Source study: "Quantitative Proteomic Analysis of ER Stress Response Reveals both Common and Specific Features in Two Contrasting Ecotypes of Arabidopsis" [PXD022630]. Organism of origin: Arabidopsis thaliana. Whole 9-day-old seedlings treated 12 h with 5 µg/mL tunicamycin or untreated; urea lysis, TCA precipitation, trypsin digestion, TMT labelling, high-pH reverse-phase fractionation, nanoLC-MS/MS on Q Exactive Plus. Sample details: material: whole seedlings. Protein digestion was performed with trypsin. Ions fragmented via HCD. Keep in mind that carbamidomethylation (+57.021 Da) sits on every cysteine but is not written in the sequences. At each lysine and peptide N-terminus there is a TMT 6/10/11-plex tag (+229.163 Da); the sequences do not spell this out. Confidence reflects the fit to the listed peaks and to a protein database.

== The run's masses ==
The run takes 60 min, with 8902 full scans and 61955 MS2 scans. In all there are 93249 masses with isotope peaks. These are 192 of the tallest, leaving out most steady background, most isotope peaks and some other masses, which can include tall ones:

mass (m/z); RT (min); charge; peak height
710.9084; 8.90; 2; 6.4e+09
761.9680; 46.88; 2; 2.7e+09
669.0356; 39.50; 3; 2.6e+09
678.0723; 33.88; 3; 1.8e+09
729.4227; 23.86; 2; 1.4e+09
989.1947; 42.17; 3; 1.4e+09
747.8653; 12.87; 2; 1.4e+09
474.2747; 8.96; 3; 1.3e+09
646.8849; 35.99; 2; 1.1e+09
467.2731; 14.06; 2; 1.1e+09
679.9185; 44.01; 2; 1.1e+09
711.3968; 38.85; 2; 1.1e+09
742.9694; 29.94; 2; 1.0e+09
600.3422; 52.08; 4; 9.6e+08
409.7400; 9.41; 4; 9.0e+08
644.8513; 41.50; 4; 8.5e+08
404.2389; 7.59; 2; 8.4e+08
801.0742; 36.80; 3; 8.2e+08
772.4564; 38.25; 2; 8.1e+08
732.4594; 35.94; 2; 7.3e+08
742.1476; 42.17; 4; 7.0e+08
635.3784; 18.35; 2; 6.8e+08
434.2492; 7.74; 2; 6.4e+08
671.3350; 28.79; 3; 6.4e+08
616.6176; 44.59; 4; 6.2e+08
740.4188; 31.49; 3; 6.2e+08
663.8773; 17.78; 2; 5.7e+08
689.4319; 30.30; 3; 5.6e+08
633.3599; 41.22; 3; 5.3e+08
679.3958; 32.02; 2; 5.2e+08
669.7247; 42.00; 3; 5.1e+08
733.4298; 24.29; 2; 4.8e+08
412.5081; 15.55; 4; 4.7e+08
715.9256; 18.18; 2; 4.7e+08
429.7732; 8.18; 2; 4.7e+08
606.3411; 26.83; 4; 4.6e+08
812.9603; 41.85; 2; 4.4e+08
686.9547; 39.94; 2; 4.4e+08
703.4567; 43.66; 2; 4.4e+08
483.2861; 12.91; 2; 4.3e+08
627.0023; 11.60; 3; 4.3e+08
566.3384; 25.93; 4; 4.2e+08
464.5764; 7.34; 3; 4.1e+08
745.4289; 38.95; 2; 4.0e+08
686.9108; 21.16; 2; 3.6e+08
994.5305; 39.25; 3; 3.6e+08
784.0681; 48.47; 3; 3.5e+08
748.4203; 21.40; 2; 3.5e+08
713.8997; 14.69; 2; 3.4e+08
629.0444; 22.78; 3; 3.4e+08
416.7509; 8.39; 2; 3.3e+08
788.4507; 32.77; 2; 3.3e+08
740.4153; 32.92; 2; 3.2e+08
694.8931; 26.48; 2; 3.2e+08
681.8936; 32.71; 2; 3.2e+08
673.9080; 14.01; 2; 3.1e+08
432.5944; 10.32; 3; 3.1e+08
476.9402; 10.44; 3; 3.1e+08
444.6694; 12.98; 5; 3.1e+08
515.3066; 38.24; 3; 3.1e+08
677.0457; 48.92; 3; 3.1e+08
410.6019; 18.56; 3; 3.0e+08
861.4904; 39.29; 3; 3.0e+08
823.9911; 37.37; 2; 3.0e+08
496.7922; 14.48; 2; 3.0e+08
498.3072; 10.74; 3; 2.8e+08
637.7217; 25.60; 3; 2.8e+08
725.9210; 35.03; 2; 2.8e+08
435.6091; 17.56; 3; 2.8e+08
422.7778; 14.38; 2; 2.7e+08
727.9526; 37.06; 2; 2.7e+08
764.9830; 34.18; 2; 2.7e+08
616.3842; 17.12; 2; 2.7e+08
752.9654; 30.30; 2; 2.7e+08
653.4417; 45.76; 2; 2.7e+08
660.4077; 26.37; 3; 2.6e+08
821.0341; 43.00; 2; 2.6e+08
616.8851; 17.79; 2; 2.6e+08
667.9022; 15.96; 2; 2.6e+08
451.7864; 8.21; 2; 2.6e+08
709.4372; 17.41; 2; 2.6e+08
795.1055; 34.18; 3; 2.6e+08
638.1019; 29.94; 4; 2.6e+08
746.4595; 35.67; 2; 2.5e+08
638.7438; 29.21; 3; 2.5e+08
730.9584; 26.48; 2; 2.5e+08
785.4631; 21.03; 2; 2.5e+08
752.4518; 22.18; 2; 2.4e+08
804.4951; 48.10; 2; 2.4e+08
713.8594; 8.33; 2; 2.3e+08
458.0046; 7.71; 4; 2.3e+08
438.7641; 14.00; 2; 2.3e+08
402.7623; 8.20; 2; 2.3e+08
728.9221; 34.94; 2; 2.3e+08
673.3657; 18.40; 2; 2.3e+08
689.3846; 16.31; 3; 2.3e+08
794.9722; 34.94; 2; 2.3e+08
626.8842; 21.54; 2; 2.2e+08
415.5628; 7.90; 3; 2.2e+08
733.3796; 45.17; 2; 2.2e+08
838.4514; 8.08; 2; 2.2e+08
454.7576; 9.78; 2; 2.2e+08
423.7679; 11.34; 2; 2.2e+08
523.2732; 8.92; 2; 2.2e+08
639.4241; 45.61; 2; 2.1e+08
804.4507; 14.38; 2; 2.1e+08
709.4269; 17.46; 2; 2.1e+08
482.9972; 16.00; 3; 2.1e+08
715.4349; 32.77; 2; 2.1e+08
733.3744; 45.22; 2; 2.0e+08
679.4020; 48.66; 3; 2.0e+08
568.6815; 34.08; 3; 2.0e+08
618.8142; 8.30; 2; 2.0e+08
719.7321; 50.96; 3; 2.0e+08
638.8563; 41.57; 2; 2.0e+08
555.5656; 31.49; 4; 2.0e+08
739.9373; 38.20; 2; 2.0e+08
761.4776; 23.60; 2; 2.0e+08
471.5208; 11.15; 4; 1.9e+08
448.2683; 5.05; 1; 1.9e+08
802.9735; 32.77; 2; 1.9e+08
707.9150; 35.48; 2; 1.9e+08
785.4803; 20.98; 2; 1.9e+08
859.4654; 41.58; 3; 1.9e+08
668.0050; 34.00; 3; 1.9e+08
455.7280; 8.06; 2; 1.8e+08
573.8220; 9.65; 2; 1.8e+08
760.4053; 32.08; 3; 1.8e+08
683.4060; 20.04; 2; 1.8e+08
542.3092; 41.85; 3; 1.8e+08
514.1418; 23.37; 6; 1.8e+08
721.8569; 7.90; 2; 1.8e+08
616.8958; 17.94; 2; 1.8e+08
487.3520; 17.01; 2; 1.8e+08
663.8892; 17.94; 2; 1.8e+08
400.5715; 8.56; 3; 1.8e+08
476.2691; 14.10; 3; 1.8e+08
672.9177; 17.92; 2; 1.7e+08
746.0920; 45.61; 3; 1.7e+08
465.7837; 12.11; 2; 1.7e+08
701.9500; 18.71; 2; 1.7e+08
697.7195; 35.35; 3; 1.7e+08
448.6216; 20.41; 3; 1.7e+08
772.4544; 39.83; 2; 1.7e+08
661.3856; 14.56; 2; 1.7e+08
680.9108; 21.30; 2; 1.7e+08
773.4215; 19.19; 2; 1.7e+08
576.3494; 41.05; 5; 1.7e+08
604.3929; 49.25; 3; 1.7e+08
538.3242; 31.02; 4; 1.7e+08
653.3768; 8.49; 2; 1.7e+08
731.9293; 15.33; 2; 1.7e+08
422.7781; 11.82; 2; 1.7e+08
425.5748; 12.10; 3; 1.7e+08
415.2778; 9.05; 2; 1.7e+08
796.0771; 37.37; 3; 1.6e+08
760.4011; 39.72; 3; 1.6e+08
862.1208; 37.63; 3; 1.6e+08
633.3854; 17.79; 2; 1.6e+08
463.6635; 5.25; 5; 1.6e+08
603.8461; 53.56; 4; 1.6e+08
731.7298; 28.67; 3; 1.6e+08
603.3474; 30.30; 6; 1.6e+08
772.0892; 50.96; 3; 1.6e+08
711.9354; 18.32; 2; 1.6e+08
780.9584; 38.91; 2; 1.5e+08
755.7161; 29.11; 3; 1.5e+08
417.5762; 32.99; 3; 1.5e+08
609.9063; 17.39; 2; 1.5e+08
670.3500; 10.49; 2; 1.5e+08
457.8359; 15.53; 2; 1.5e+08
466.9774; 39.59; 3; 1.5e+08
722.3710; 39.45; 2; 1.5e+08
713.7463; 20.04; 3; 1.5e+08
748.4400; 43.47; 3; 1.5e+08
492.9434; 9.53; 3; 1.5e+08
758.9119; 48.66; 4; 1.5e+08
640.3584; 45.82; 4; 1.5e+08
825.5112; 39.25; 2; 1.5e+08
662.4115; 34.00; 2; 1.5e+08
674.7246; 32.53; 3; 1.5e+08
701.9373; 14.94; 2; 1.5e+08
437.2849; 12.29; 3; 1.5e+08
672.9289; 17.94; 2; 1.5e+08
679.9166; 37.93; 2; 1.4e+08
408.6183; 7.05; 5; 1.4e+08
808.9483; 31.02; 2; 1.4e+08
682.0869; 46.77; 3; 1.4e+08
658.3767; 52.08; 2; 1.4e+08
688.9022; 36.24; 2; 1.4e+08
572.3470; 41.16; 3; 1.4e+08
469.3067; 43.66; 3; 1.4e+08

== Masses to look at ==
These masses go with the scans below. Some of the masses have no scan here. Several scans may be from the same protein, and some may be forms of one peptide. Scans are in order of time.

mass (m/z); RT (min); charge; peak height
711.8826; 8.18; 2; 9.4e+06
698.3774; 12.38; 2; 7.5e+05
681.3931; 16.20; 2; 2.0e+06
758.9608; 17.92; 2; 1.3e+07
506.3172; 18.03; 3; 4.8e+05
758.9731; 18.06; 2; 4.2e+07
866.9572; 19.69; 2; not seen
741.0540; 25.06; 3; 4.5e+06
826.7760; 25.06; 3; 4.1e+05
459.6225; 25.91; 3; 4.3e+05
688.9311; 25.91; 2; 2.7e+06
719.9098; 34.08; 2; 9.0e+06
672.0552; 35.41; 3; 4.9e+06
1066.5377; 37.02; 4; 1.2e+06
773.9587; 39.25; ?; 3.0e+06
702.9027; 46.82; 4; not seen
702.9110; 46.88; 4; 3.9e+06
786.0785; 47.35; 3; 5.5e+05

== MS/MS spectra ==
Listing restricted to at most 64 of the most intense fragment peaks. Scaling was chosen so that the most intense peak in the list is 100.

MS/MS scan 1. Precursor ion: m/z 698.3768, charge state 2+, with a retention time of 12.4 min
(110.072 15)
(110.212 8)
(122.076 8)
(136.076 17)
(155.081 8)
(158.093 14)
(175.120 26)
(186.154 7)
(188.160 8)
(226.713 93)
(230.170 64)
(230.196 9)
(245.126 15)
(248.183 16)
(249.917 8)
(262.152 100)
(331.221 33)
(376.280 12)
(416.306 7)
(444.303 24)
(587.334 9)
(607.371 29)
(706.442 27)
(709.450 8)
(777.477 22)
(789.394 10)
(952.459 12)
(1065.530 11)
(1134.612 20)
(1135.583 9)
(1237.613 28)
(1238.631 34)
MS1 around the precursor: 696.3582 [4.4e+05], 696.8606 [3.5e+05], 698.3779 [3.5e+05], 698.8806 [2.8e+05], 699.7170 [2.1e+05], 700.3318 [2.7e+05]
Interpreted peaks: 175.120 is y1 +R, 262.152 is y2 +S, 789.394 is y8, 952.459 is y9 +Y, 1065.530 is y10 +I, 331.221 is b1 +T, 444.303 is b2 +I, 607.371 is b3 +Y, 706.442 is b4 +V, 777.477 is b5 +A, 1134.612 is b9, 158.093 is y1-17, 245.126 is y2-17, 416.306 is a2, 136.076 is Imm-Y, 230.170 is intact tag
Putative peptide: TIYVANAGDSR [good, 90%]
From: Protein phosphatase 2C and cyclic nucleotide-binding/kinase domain-containing protein (At2g20050/At2g20040, Q9SL76)

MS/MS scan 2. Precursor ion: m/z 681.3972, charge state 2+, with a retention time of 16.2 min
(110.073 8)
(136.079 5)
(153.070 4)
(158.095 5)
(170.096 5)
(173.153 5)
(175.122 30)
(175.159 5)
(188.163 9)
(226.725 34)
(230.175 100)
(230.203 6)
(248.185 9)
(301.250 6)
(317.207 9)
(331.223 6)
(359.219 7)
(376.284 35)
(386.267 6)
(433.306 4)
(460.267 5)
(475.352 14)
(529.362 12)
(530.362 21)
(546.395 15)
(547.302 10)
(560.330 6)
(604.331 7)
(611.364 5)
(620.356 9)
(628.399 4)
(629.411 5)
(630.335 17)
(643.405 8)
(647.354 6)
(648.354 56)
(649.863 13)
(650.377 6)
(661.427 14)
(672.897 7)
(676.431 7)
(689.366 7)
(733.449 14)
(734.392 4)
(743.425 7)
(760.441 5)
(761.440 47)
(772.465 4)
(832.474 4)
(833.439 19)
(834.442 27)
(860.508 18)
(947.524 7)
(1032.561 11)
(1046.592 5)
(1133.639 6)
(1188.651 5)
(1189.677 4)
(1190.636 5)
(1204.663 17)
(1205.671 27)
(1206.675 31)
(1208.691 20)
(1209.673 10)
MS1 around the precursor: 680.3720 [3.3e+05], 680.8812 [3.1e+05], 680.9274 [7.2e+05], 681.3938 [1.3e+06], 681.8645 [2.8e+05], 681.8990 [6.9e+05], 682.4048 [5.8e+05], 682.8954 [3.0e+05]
Interpreted peaks: 175.122 is y1 +R, 529.362 is y4 +ILQ, 317.207 is b1 +S, 560.330 is b4 +SGV, 647.354 is b5 +S, 833.439 is b7 +AD, 158.095 is y1-17, 672.897 is precursor-17^2, 230.175 is intact tag
Putative peptide: SSGVSADILQR [good, 85%]
From: peptidylprolyl isomerase (AT9943_LOCUS11685, A0A7G2EN97)

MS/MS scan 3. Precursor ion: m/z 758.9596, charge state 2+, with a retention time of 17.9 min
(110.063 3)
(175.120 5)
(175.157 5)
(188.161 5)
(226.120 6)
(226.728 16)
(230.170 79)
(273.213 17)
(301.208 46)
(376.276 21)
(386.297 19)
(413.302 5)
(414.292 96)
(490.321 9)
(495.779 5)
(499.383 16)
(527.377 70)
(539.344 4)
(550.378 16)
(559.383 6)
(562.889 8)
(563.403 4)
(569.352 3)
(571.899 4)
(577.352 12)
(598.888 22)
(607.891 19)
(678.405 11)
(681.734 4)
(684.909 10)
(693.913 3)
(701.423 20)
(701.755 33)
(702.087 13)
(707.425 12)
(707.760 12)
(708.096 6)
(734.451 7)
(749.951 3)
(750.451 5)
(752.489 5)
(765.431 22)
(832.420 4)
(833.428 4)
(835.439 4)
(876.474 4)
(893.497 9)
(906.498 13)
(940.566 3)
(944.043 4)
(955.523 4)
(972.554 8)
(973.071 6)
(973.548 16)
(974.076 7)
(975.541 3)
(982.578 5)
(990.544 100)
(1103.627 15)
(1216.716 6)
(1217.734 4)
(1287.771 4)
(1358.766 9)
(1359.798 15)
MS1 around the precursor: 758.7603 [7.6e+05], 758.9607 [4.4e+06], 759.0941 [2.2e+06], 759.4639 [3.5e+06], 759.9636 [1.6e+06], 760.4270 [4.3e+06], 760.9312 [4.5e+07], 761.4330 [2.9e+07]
Interpreted peaks: 376.276 is y1 +K, 490.321 is y2 +N, 577.352 is y3 +S, 678.405 is y4 +T, 765.431 is y5 +S, 893.497 is y6 +Q, 990.544 is y7 +P, 495.779 is y7^2, 1103.627 is y8 +L, 1216.716 is y9 +L, 301.208 is b1 +A, 414.292 is b2 +L, 527.377 is b3 +L, 752.489 is b5 +PQ, 940.566 is b7 +ST, 273.213 is a1, 386.297 is a2, 499.383 is a3, 749.951 is precursor-18^2, 750.451 is precursor-17^2, 226.120 is internal-PQ, 230.170 is intact tag, 1217.734 is y9 13C
Putative peptide: ALLPQSTSNK [good, 90%]
From: Rhodanese-like domain-containing protein 4, chloroplastic (STR4, Q9M158)

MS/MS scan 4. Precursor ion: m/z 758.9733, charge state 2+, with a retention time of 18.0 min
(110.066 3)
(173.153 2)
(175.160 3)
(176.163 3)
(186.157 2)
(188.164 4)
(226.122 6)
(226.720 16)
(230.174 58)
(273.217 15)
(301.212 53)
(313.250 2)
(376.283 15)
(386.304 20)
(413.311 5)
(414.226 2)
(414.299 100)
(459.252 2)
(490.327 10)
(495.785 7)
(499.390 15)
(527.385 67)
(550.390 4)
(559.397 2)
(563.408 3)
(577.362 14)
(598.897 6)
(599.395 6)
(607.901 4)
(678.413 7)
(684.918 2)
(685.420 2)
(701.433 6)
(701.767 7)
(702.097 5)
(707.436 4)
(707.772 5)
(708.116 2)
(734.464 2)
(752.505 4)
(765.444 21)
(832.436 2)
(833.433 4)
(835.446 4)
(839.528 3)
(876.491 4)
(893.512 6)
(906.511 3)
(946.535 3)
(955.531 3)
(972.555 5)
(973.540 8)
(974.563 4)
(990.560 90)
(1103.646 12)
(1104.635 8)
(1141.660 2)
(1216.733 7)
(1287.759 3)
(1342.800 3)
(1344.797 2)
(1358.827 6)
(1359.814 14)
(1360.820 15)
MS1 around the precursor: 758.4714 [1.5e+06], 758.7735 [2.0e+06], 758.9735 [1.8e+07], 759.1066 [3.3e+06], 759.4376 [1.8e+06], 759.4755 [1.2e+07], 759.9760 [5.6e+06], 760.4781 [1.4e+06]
The same precursor as scan 3 and at about the same time. Shared peaks include scan 3's y3, y4, y5, y6, y7, y7^2, y8 and y9.
Interpreted peaks: 376.283 is y1 +K, 490.327 is y2 +N, 577.362 is y3 +S, 678.413 is y4 +T, 765.444 is y5 +S, 893.512 is y6 +Q, 990.560 is y7 +P, 495.785 is y7^2, 1103.646 is y8 +L, 1216.733 is y9 +L, 301.212 is b1 +A, 414.299 is b2 +L, 527.385 is b3 +L, 752.505 is b5 +PQ, 839.528 is b6 +S, 1141.660 is b9 +TSN, 972.555 is y7-18, 973.540 is y7-17, 273.217 is a1, 386.304 is a2, 499.390 is a3, 226.122 is internal-PQ, 230.174 is intact tag, 1104.635 is y8 13C
Putative peptide: ALLPQSTSNK [firm, 99%]
From: Rhodanese-like domain-containing protein 4, chloroplastic (STR4, Q9M158)

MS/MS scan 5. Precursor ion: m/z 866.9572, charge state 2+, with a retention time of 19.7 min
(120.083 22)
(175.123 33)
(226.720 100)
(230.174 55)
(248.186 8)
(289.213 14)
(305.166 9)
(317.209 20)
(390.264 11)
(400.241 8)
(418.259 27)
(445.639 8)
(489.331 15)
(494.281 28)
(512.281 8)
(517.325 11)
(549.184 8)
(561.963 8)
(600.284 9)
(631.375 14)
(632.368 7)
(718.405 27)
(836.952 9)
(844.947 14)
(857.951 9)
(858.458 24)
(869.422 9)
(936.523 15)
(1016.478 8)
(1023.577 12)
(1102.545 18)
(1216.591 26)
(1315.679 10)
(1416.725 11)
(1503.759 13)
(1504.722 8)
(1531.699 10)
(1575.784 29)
Interpreted peaks: 175.123 is y1 +R, 494.281 is y4 +ATF, 1102.545 is y10, 1216.591 is y11 +N, 1315.679 is y12 +V, 1416.725 is y13 +T, 317.209 is b1 +S, 418.259 is b2 +T, 517.325 is b3 +V, 631.375 is b4 +N, 718.405 is b5 +S, 936.523 is b7 +FA, 1023.577 is b8 +S, 305.166 is y2-17, 600.284 is y11-17^2, 400.241 is b2-18, 289.213 is a1, 390.264 is a2, 489.331 is a3, 857.951 is precursor-18^2, 858.458 is precursor-17^2, 120.083 is Imm-F, 230.174 is intact tag, 632.368 is b4 13C
Putative peptide: STVNSFASSEATFR [firm, 99%]
From: Peroxidase 16 (PER16, Q96518)

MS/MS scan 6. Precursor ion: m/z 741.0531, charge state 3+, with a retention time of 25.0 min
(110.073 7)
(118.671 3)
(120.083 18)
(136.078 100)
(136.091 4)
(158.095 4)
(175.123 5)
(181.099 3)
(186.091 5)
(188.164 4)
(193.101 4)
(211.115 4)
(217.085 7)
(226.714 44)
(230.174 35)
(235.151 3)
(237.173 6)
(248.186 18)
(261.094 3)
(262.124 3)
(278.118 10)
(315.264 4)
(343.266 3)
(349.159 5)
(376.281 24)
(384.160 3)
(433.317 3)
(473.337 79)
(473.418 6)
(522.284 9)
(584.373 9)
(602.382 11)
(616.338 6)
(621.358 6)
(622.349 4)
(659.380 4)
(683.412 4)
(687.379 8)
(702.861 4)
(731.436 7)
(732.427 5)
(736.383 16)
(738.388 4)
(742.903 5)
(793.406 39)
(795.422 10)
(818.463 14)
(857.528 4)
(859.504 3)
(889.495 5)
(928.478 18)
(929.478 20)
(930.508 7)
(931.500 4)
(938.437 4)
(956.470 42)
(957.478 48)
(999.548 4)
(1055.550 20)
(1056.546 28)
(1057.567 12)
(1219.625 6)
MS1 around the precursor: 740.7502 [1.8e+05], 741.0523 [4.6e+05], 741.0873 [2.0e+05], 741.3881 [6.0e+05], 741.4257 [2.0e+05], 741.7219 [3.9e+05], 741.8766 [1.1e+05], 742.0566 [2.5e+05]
Interpreted peaks: 376.281 is y1 +K, 473.337 is y2 +P, 237.173 is y2^2, 602.382 is y3 +E, 731.436 is y4 +E, 818.463 is y5 +S, 889.495 is y6 +A, 522.284 is b2 +YE, 621.358 is b3 +V, 736.383 is b4 +D, 793.406 is b5 +G, 956.470 is b6 +Y, 1055.550 is b7 +V, 584.373 is y3-18, 928.478 is a6, 158.095 is internal-NA-28, 186.091 is internal-NA, 217.085 is internal-SE, 278.118 is internal-YN, 349.159 is internal-YNA, 136.078 is Imm-Y, 230.174 is intact tag, 732.427 is y4 13C, 929.478 is a6 13C, 957.478 is b6 13C
Putative peptide: YEVDGYVYNASEEPK [fair, 75%] / YEVDGYVYNSAEEPK [speculative, 25%]
From: Oxysterol-binding protein-related protein 3B (ORP3B, Q9SR33), if the peptide is right

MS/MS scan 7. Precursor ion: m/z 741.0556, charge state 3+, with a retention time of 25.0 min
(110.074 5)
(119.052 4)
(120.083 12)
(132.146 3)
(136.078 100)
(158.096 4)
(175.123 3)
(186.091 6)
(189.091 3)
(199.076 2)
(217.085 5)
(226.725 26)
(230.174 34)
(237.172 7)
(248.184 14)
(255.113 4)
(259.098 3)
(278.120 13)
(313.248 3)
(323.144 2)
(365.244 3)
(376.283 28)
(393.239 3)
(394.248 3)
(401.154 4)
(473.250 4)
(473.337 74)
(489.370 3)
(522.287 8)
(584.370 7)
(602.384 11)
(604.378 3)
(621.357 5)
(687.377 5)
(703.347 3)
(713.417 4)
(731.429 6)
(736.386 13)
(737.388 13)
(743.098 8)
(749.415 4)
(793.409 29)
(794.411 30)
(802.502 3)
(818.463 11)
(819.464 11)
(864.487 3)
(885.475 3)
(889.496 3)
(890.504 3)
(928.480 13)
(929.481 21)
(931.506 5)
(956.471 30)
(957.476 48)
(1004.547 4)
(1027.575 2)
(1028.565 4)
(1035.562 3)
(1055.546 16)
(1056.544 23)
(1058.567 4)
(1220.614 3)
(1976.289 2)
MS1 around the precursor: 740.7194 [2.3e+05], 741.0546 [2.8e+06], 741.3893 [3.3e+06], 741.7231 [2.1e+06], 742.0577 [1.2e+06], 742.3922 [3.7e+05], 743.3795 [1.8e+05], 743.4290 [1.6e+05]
Interpreted peaks: 376.283 is y1 +K, 473.337 is y2 +P, 237.172 is y2^2, 602.384 is y3 +E, 731.429 is y4 +E, 818.463 is y5 +S, 889.496 is y6 +A, 393.239 is b1 +Y, 522.287 is b2 +E, 621.357 is b3 +V, 736.386 is b4 +D, 793.409 is b5 +G, 956.471 is b6 +Y, 1055.546 is b7 +V, 584.370 is y3-18, 713.417 is y4-18, 365.244 is a1, 928.480 is a6, 158.096 is internal-NA-28, 186.091 is internal-NA, 189.091 is internal-SE-28, 199.076 is internal-SE-18, 217.085 is internal-SE, 259.098 is internal-EE, 278.120 is internal-YN, 136.078 is Imm-Y, 230.174 is intact tag, 794.411 is b5 13C, 819.464 is y5 13C, 890.504 is y6 13C
Putative peptide: YEVDGYVYNASEEPK [tentative, 60%] / YEVDGYVYNSAEEPK [speculative, 35%]
From: Oxysterol-binding protein-related protein 3B (ORP3B, Q9SR33), if the peptide is right

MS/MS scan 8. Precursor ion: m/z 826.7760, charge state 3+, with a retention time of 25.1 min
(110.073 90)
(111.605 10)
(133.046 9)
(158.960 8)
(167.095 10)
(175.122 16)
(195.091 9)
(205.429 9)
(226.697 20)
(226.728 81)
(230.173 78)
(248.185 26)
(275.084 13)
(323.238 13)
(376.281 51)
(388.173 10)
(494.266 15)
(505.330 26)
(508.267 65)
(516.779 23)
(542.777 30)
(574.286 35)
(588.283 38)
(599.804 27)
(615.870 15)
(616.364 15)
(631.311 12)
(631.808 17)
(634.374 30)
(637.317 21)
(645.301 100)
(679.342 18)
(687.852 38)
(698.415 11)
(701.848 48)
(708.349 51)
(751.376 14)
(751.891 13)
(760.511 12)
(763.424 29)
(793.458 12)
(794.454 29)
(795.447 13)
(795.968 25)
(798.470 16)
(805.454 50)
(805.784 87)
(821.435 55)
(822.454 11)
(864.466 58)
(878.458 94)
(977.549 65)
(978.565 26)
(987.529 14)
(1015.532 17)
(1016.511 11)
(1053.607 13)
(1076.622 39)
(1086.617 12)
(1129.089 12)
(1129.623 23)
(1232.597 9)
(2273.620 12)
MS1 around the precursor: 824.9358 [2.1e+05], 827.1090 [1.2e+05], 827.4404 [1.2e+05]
Interpreted peaks: 376.281 is y1 +K, 505.330 is y2 +E, 634.374 is y3 +E, 763.424 is y4 +E, 864.466 is y5 +T, 977.549 is y6 +L, 1076.622 is y7 +V, 508.267 is b2 +YD, 637.317 is b3 +E, 708.349 is b4 +A, 821.435 is b5 +I, 878.458 is b6 +G, 1015.532 is b7 +H, 588.283 is b8^2 +C, 645.301 is b9^2 +N, 701.848 is b10^2 +I, 751.376 is b11^2 +V, 616.364 is y3-18, 987.529 is a7, 167.095 is internal-GH-28, 195.091 is internal-GH, 275.084 is internal-CN, 388.173 is internal-CNI, 110.073 is Imm-H, 133.046 is Imm-C(cam), 230.173 is intact tag, 751.891 is b11^2 13C, 978.565 is y6 13C
Putative peptide: YDEAIGHCNIVLTEEEK [firm, 99%]
From: peptidylprolyl isomerase (AT9943_LOCUS11685, A0A7G2EN97)

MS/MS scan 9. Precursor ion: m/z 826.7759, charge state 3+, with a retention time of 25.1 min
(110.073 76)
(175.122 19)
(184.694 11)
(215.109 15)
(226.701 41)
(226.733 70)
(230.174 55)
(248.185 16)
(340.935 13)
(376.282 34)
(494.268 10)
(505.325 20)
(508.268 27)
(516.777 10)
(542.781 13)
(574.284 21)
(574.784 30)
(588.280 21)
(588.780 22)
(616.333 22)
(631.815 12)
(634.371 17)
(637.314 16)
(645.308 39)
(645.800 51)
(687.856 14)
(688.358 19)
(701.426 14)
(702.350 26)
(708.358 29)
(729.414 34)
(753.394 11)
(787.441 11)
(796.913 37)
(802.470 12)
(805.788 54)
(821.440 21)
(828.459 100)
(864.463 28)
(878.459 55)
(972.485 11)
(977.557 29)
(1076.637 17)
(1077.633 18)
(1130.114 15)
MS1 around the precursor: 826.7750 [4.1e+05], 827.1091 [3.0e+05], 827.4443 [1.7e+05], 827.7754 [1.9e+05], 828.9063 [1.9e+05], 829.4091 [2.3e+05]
Same precursor as scan 8 and at about the same time. Shared peaks include that scan's b8^2, b9^2, y1, y2, y3, y5, y6 and y7.
Interpreted peaks: 376.282 is y1 +K, 505.325 is y2 +E, 634.371 is y3 +E, 864.463 is y5 +TE, 977.557 is y6 +L, 1076.637 is y7 +V, 508.268 is b2 +YD, 637.314 is b3 +E, 708.358 is b4 +A, 821.440 is b5 +I, 878.459 is b6 +G, 588.280 is b8^2 +HC, 645.308 is b9^2 +N, 110.073 is Imm-H, 230.174 is intact tag, 588.780 is b8^2 13C, 645.800 is b9^2 13C, 1077.633 is y7 13C
Putative peptide: YDEAIGHCNIVLTEEEK [firm, 99%]
From: peptidylprolyl isomerase (AT9943_LOCUS11685, A0A7G2EN97)

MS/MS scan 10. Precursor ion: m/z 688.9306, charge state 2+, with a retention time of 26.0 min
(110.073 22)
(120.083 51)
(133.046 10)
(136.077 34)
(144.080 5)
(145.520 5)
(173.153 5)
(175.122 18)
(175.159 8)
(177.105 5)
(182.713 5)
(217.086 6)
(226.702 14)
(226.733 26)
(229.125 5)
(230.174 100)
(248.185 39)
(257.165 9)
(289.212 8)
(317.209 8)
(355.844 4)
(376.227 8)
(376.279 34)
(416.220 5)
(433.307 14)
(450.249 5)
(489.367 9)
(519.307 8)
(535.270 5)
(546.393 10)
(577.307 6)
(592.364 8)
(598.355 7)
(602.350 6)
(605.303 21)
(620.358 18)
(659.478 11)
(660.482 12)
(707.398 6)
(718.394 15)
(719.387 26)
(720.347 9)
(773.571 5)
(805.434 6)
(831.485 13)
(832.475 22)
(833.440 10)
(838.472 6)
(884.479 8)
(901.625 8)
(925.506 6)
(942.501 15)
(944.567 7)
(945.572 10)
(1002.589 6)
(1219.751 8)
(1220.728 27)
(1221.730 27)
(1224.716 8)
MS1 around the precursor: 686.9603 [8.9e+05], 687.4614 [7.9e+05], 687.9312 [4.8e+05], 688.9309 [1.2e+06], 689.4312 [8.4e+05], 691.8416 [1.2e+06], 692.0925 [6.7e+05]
Interpreted peaks: 376.279 is y1 +K, 433.307 is y2 +G, 546.393 is y3 +L, 659.478 is y4 +L, 317.209 is b1 +S, 605.303 is b4 +CGA, 718.394 is b5 +I, 831.485 is b6 +L, 944.567 is b7 +L, 289.212 is a1, 577.307 is a4, 133.046 is Imm-C(cam), 230.174 is intact tag
Putative peptide: SCGAILLGK [firm, 99%]
From: Fatty acid amide hydrolase (FAAH, Q7XJJ7)

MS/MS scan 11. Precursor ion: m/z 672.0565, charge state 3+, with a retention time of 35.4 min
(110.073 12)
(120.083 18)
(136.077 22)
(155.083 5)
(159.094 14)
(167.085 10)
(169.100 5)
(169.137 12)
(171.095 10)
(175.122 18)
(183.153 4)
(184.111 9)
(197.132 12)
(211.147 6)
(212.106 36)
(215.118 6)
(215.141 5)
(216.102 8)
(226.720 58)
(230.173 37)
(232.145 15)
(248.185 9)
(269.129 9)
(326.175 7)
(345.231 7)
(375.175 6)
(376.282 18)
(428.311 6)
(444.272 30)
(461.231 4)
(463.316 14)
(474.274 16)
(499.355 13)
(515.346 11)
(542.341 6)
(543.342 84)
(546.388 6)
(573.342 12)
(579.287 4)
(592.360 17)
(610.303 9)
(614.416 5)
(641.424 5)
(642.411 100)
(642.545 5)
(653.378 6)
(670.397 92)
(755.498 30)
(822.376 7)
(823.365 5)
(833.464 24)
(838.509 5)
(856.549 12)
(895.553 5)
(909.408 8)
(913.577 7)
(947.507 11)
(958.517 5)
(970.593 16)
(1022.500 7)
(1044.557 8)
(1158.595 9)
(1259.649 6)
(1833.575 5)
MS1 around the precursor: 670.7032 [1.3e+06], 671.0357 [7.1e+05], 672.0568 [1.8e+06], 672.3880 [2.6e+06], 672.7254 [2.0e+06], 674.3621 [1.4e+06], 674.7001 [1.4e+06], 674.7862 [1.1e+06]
Interpreted peaks: 175.122 is y1 +R, 232.145 is y2 +G, 345.231 is y3 +L, 474.274 is y4 +E, 573.342 is y5 +V, 670.397 is y6 +P, 833.464 is y7 +Y, 947.507 is y8 +N, 1044.557 is y9 +P, 1158.595 is y11 +GG, 1259.649 is y12 +T, 444.272 is b2 +DV, 543.342 is b3 +V, 642.411 is b4 +V, 755.498 is b5 +L, 856.549 is b6 +T, 913.577 is b7 +G, 970.593 is b8 +G, 215.118 is y2-17, 653.378 is y6-17, 895.553 is b7-18, 515.346 is a3, 614.416 is a4, 155.083 is internal-GP, 169.137 is internal-PV-28, 184.111 is internal-PN-28, 197.132 is internal-PV, 212.106 is internal-PN, 215.141 is internal-LT, 216.102 is internal-TGG, 269.129 is internal-GPN, 326.175 is internal-PVE, 375.175 is internal-PNY, 136.077 is Imm-Y, 230.173 is intact tag
Putative peptide: DVVVLTGGPNYPVELGR [firm, 99%]
From: Peroxidase 16 (PER16, Q96518)

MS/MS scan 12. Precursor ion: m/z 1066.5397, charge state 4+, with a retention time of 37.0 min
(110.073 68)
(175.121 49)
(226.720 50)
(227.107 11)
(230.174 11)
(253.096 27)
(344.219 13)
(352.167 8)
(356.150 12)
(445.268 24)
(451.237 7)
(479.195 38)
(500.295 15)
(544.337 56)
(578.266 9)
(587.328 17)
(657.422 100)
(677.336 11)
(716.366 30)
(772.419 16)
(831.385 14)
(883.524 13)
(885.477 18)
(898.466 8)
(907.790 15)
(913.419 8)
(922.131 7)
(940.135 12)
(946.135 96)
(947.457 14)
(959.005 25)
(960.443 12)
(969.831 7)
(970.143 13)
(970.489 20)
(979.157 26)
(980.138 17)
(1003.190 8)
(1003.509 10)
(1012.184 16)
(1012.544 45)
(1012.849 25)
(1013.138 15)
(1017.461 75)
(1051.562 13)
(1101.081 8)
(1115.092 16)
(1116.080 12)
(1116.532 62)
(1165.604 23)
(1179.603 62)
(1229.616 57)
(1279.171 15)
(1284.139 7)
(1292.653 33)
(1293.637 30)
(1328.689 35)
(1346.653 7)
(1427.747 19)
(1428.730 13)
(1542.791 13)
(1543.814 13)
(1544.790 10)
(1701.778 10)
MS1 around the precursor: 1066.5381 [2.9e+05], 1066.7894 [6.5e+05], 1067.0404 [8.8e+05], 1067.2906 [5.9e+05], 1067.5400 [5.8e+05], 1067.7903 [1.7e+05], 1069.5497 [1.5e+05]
Interpreted peaks: 175.121 is y1 +R, 500.295 is y4 +PID, 587.328 is y5 +S, 716.366 is y6 +E, 831.385 is y7 +D, 960.443 is y8 +E, 1017.461 is y9 +G, 1116.532 is y10 +V, 1229.616 is y11 +I, 1328.689 is y12 +V, 1427.747 is y13 +V, 1542.791 is y14 +D, 344.219 is b1 +N, 445.268 is b2 +T, 544.337 is b3 +V, 657.422 is b4 +I, 883.524 is b6 +PE, 1543.814 is b11, 772.419 is b11^2, 885.477 is b13^2 +PE, 959.005 is b14^2 +F, 1115.092 is b17^2 +PSQ, 1179.603 is b18^2 +E, 1292.653 is b20^2 +PE, 907.790 is b21^3 +H, 946.135 is b22^3 +D, 979.157 is b23^3 +V, 1012.184 is b24^3 +V, 1284.139 is b20-17^2, 227.107 is internal-PE, 253.096 is internal-HD, 352.167 is internal-HDV, 356.150 is internal-PEE, 451.237 is internal-HDVV, 479.195 is internal-PEHD, 578.266 is internal-PEHDV, 677.336 is internal-PEHDVV, 110.073 is Imm-H, 230.174 is intact tag, 1428.730 is y13 13C
Putative peptide: NTVIPEEPMFRPEFPSQEPEHDVVIVGEDESPIDR [firm, 99%]
From: Fatty acid amide hydrolase (FAAH, Q7XJJ7)

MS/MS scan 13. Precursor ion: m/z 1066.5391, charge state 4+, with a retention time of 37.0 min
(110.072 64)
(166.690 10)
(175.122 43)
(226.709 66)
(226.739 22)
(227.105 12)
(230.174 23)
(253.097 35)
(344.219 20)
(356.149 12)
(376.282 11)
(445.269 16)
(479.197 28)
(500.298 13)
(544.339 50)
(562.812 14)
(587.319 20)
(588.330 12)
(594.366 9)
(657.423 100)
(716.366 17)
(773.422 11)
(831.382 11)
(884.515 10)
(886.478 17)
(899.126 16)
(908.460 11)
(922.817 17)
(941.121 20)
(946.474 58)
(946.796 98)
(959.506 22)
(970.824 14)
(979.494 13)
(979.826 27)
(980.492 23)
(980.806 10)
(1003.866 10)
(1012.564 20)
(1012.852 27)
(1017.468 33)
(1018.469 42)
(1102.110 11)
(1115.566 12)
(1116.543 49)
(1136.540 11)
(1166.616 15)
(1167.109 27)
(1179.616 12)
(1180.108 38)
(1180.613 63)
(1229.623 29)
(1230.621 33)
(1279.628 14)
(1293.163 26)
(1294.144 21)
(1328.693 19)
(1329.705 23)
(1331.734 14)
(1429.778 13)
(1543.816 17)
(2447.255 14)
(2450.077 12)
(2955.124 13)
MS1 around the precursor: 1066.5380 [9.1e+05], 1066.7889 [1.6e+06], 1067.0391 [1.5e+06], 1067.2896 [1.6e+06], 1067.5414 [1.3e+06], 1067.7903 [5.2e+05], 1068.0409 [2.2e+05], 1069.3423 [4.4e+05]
Same precursor as scan 12 and at about the same time. The peaks in common include that scan's y4, y5, y6, y7, y9, y10, y11 and y12.
Interpreted peaks: 175.122 is y1 +R, 500.298 is y4 +PID, 587.319 is y5 +S, 716.366 is y6 +E, 831.382 is y7 +D, 1017.468 is y9 +GE, 1116.543 is y10 +V, 1229.623 is y11 +I, 1328.693 is y12 +V, 344.219 is b1 +N, 445.269 is b2 +T, 544.339 is b3 +V, 657.423 is b4 +I, 1012.564 is b7 +PEE, 1543.816 is b11, 1179.616 is b18^2, 356.149 is internal-PEE, 479.197 is internal-PEHD, 110.072 is Imm-H, 230.174 is intact tag, 588.330 is y5 13C, 1018.469 is y9 13C, 1230.621 is y11 13C, 1329.705 is y12 13C
Putative peptide: NTVIPEEPMFRPEFPSQEPEHDVVIVGEDESPIDR [good, 90%]
From: Fatty acid amide hydrolase (FAAH, Q7XJJ7)

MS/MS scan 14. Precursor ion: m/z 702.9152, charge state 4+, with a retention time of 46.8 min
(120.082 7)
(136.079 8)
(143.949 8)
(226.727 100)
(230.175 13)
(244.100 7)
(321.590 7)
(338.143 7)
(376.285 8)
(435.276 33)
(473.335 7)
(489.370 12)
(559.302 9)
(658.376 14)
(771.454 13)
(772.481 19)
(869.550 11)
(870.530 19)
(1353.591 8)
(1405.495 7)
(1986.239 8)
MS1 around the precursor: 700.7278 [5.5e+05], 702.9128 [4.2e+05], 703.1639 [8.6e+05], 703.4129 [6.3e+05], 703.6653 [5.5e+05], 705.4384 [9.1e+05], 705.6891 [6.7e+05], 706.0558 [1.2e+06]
Interpreted peaks: 376.285 is y1 +K, 489.370 is y2 +L, 772.481 is y5 +PDA, 869.550 is y6 +P, 435.276 is y6^2, 559.302 is b3 +DVD, 658.376 is b4 +V, 771.454 is b5 +I, 870.530 is b6 +V, 230.175 is intact tag
Putative peptide: DVDVIVTPTTGMTAPVIPPDALK [good, 90%]
From: Fatty acid amide hydrolase (FAAH, Q7XJJ7)

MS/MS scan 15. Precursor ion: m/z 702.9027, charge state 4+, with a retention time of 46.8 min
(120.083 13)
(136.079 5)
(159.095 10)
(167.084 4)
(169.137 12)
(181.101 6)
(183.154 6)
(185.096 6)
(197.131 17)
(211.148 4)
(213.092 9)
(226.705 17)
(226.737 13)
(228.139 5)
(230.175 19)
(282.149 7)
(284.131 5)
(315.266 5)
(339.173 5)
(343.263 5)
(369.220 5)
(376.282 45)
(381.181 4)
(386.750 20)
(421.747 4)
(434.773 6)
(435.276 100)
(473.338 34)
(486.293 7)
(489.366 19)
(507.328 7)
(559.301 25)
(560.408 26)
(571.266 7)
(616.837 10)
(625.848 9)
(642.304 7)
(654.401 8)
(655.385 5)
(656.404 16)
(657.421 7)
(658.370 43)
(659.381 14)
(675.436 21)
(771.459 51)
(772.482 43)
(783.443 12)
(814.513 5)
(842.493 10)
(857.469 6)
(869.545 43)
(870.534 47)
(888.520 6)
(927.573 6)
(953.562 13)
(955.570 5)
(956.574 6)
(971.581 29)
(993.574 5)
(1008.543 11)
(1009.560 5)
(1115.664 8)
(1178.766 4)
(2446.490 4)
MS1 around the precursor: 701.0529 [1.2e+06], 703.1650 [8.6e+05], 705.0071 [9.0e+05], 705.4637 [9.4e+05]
The same precursor as scan 14 and at about the same time. The peaks in common include that scan's b4, b5, b6, y1, y2, y5, y6 and y6^2.
Interpreted peaks: 376.282 is y1 +K, 489.366 is y2 +L, 560.408 is y3 +A, 675.436 is y4 +D, 772.482 is y5 +P, 386.750 is y5^2, 869.545 is y6 +P, 435.276 is y6^2, 1178.766 is y9 +PVI, 559.301 is b3 +DVD, 658.370 is b4 +V, 771.459 is b5 +I, 870.534 is b6 +V, 971.581 is b7 +T, 657.421 is y4-18, 953.562 is b7-18, 169.137 is internal-PV-28, 183.154 is internal-IP-28, 185.096 is internal-PD-28, 197.131 is internal-PV, 211.148 is internal-IP, 213.092 is internal-PD, 284.131 is internal-PDA, 369.220 is internal-TAPV, 381.181 is internal-PPDA, 230.175 is intact tag, 659.381 is b4 13C
Putative peptide: DVDVIVTPTTGMTAPVIPPDALK [good, 90%]
From: Fatty acid amide hydrolase (FAAH, Q7XJJ7)

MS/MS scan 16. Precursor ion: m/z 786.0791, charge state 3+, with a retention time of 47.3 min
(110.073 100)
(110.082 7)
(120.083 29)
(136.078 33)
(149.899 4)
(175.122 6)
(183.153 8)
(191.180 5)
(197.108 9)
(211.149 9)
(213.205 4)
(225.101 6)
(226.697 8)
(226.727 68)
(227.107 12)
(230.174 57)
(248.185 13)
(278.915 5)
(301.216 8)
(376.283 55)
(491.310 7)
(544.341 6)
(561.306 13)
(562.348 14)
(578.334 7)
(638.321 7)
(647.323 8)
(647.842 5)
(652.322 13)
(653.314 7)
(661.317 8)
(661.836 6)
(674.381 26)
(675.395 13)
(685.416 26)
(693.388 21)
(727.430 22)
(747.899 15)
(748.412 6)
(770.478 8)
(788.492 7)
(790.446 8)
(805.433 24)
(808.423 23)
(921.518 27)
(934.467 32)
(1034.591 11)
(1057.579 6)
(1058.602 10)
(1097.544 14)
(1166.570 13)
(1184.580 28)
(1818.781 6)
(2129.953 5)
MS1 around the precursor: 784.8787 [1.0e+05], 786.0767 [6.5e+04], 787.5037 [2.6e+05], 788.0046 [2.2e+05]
Interpreted peaks: 376.283 is y1 +K, 491.310 is y2 +D, 562.348 is y3 +A, 693.388 is y4 +M, 808.423 is y5 +D, 921.518 is y6 +L, 1034.591 is y7 +L, 561.306 is b3 +MAE, 674.381 is b4 +L, 805.433 is b5 +M, 934.467 is b6 +E, 1097.544 is b7 +Y, 1184.580 is b8 +S, 661.317 is b9^2 +H, 544.341 is y3-18, 675.395 is y4-18, 1166.570 is b8-18, 652.322 is b9-18^2, 197.108 is internal-SH-28, 225.101 is internal-SH, 110.073 is Imm-H, 136.078 is Imm-Y, 230.174 is intact tag
Putative peptide: MAELMEYSHLLDMADK selected as M+1 [firm, 99%]
From: Oxysterol-binding protein-related protein 3B (ORP3B, Q9SR33)

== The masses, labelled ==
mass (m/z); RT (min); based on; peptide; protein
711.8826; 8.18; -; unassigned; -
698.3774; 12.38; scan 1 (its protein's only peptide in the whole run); TIYVANAGDSR; At2g20050/At2g20040 (rests on one peptide)
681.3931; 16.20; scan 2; SSGVSADILQR; peptidylprolyl isomerase (A0A7G2EN97)
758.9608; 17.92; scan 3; ALLPQSTSNK; STR4
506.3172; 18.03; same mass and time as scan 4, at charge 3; ALLPQSTSNK; STR4
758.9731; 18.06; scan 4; ALLPQSTSNK; STR4
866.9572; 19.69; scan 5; STVNSFASSEATFR; PER16
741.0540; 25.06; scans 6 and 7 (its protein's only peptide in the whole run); YEVDGYVYNASEEPK (uncertain); ORP3B, if the peptide is right (rests on one peptide)
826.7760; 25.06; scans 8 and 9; YDEAIGHCNIVLTEEEK; peptidylprolyl isomerase (A0A7G2EN97)
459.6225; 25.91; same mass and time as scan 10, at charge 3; SCGAILLGK; FAAH
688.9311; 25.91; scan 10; SCGAILLGK; FAAH
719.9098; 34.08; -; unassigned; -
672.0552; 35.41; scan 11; DVVVLTGGPNYPVELGR; PER16
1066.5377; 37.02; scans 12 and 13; NTVIPEEPMFRPEFPSQEPEHDVVIVGEDESPIDR; FAAH
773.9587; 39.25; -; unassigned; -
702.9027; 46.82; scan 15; DVDVIVTPTTGMTAPVIPPDALK; FAAH
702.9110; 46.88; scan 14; DVDVIVTPTTGMTAPVIPPDALK; FAAH
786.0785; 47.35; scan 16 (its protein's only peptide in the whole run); MAELMEYSHLLDMADK selected as M+1; ORP3B (rests on one peptide)

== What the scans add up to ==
- Scans 2, 8 and 9: 2 peptides of peptidylprolyl isomerase (AT9943_LOCUS11685, A0A7G2EN97). These scans cover residues 243-259 and 467-477 of its 905 residues.
- Scans 5 and 11: 2 peptides of Peroxidase 16 (PER16, Q96518). These scans cover residues 129-145 and 279-292 of its 323 residues.
- Scans 10, 12, 13, 14 and 15: 3 peptides of Fatty acid amide hydrolase (FAAH, Q7XJJ7). These scans cover residues 67-101, 240-248 and 504-526 of its 607 residues.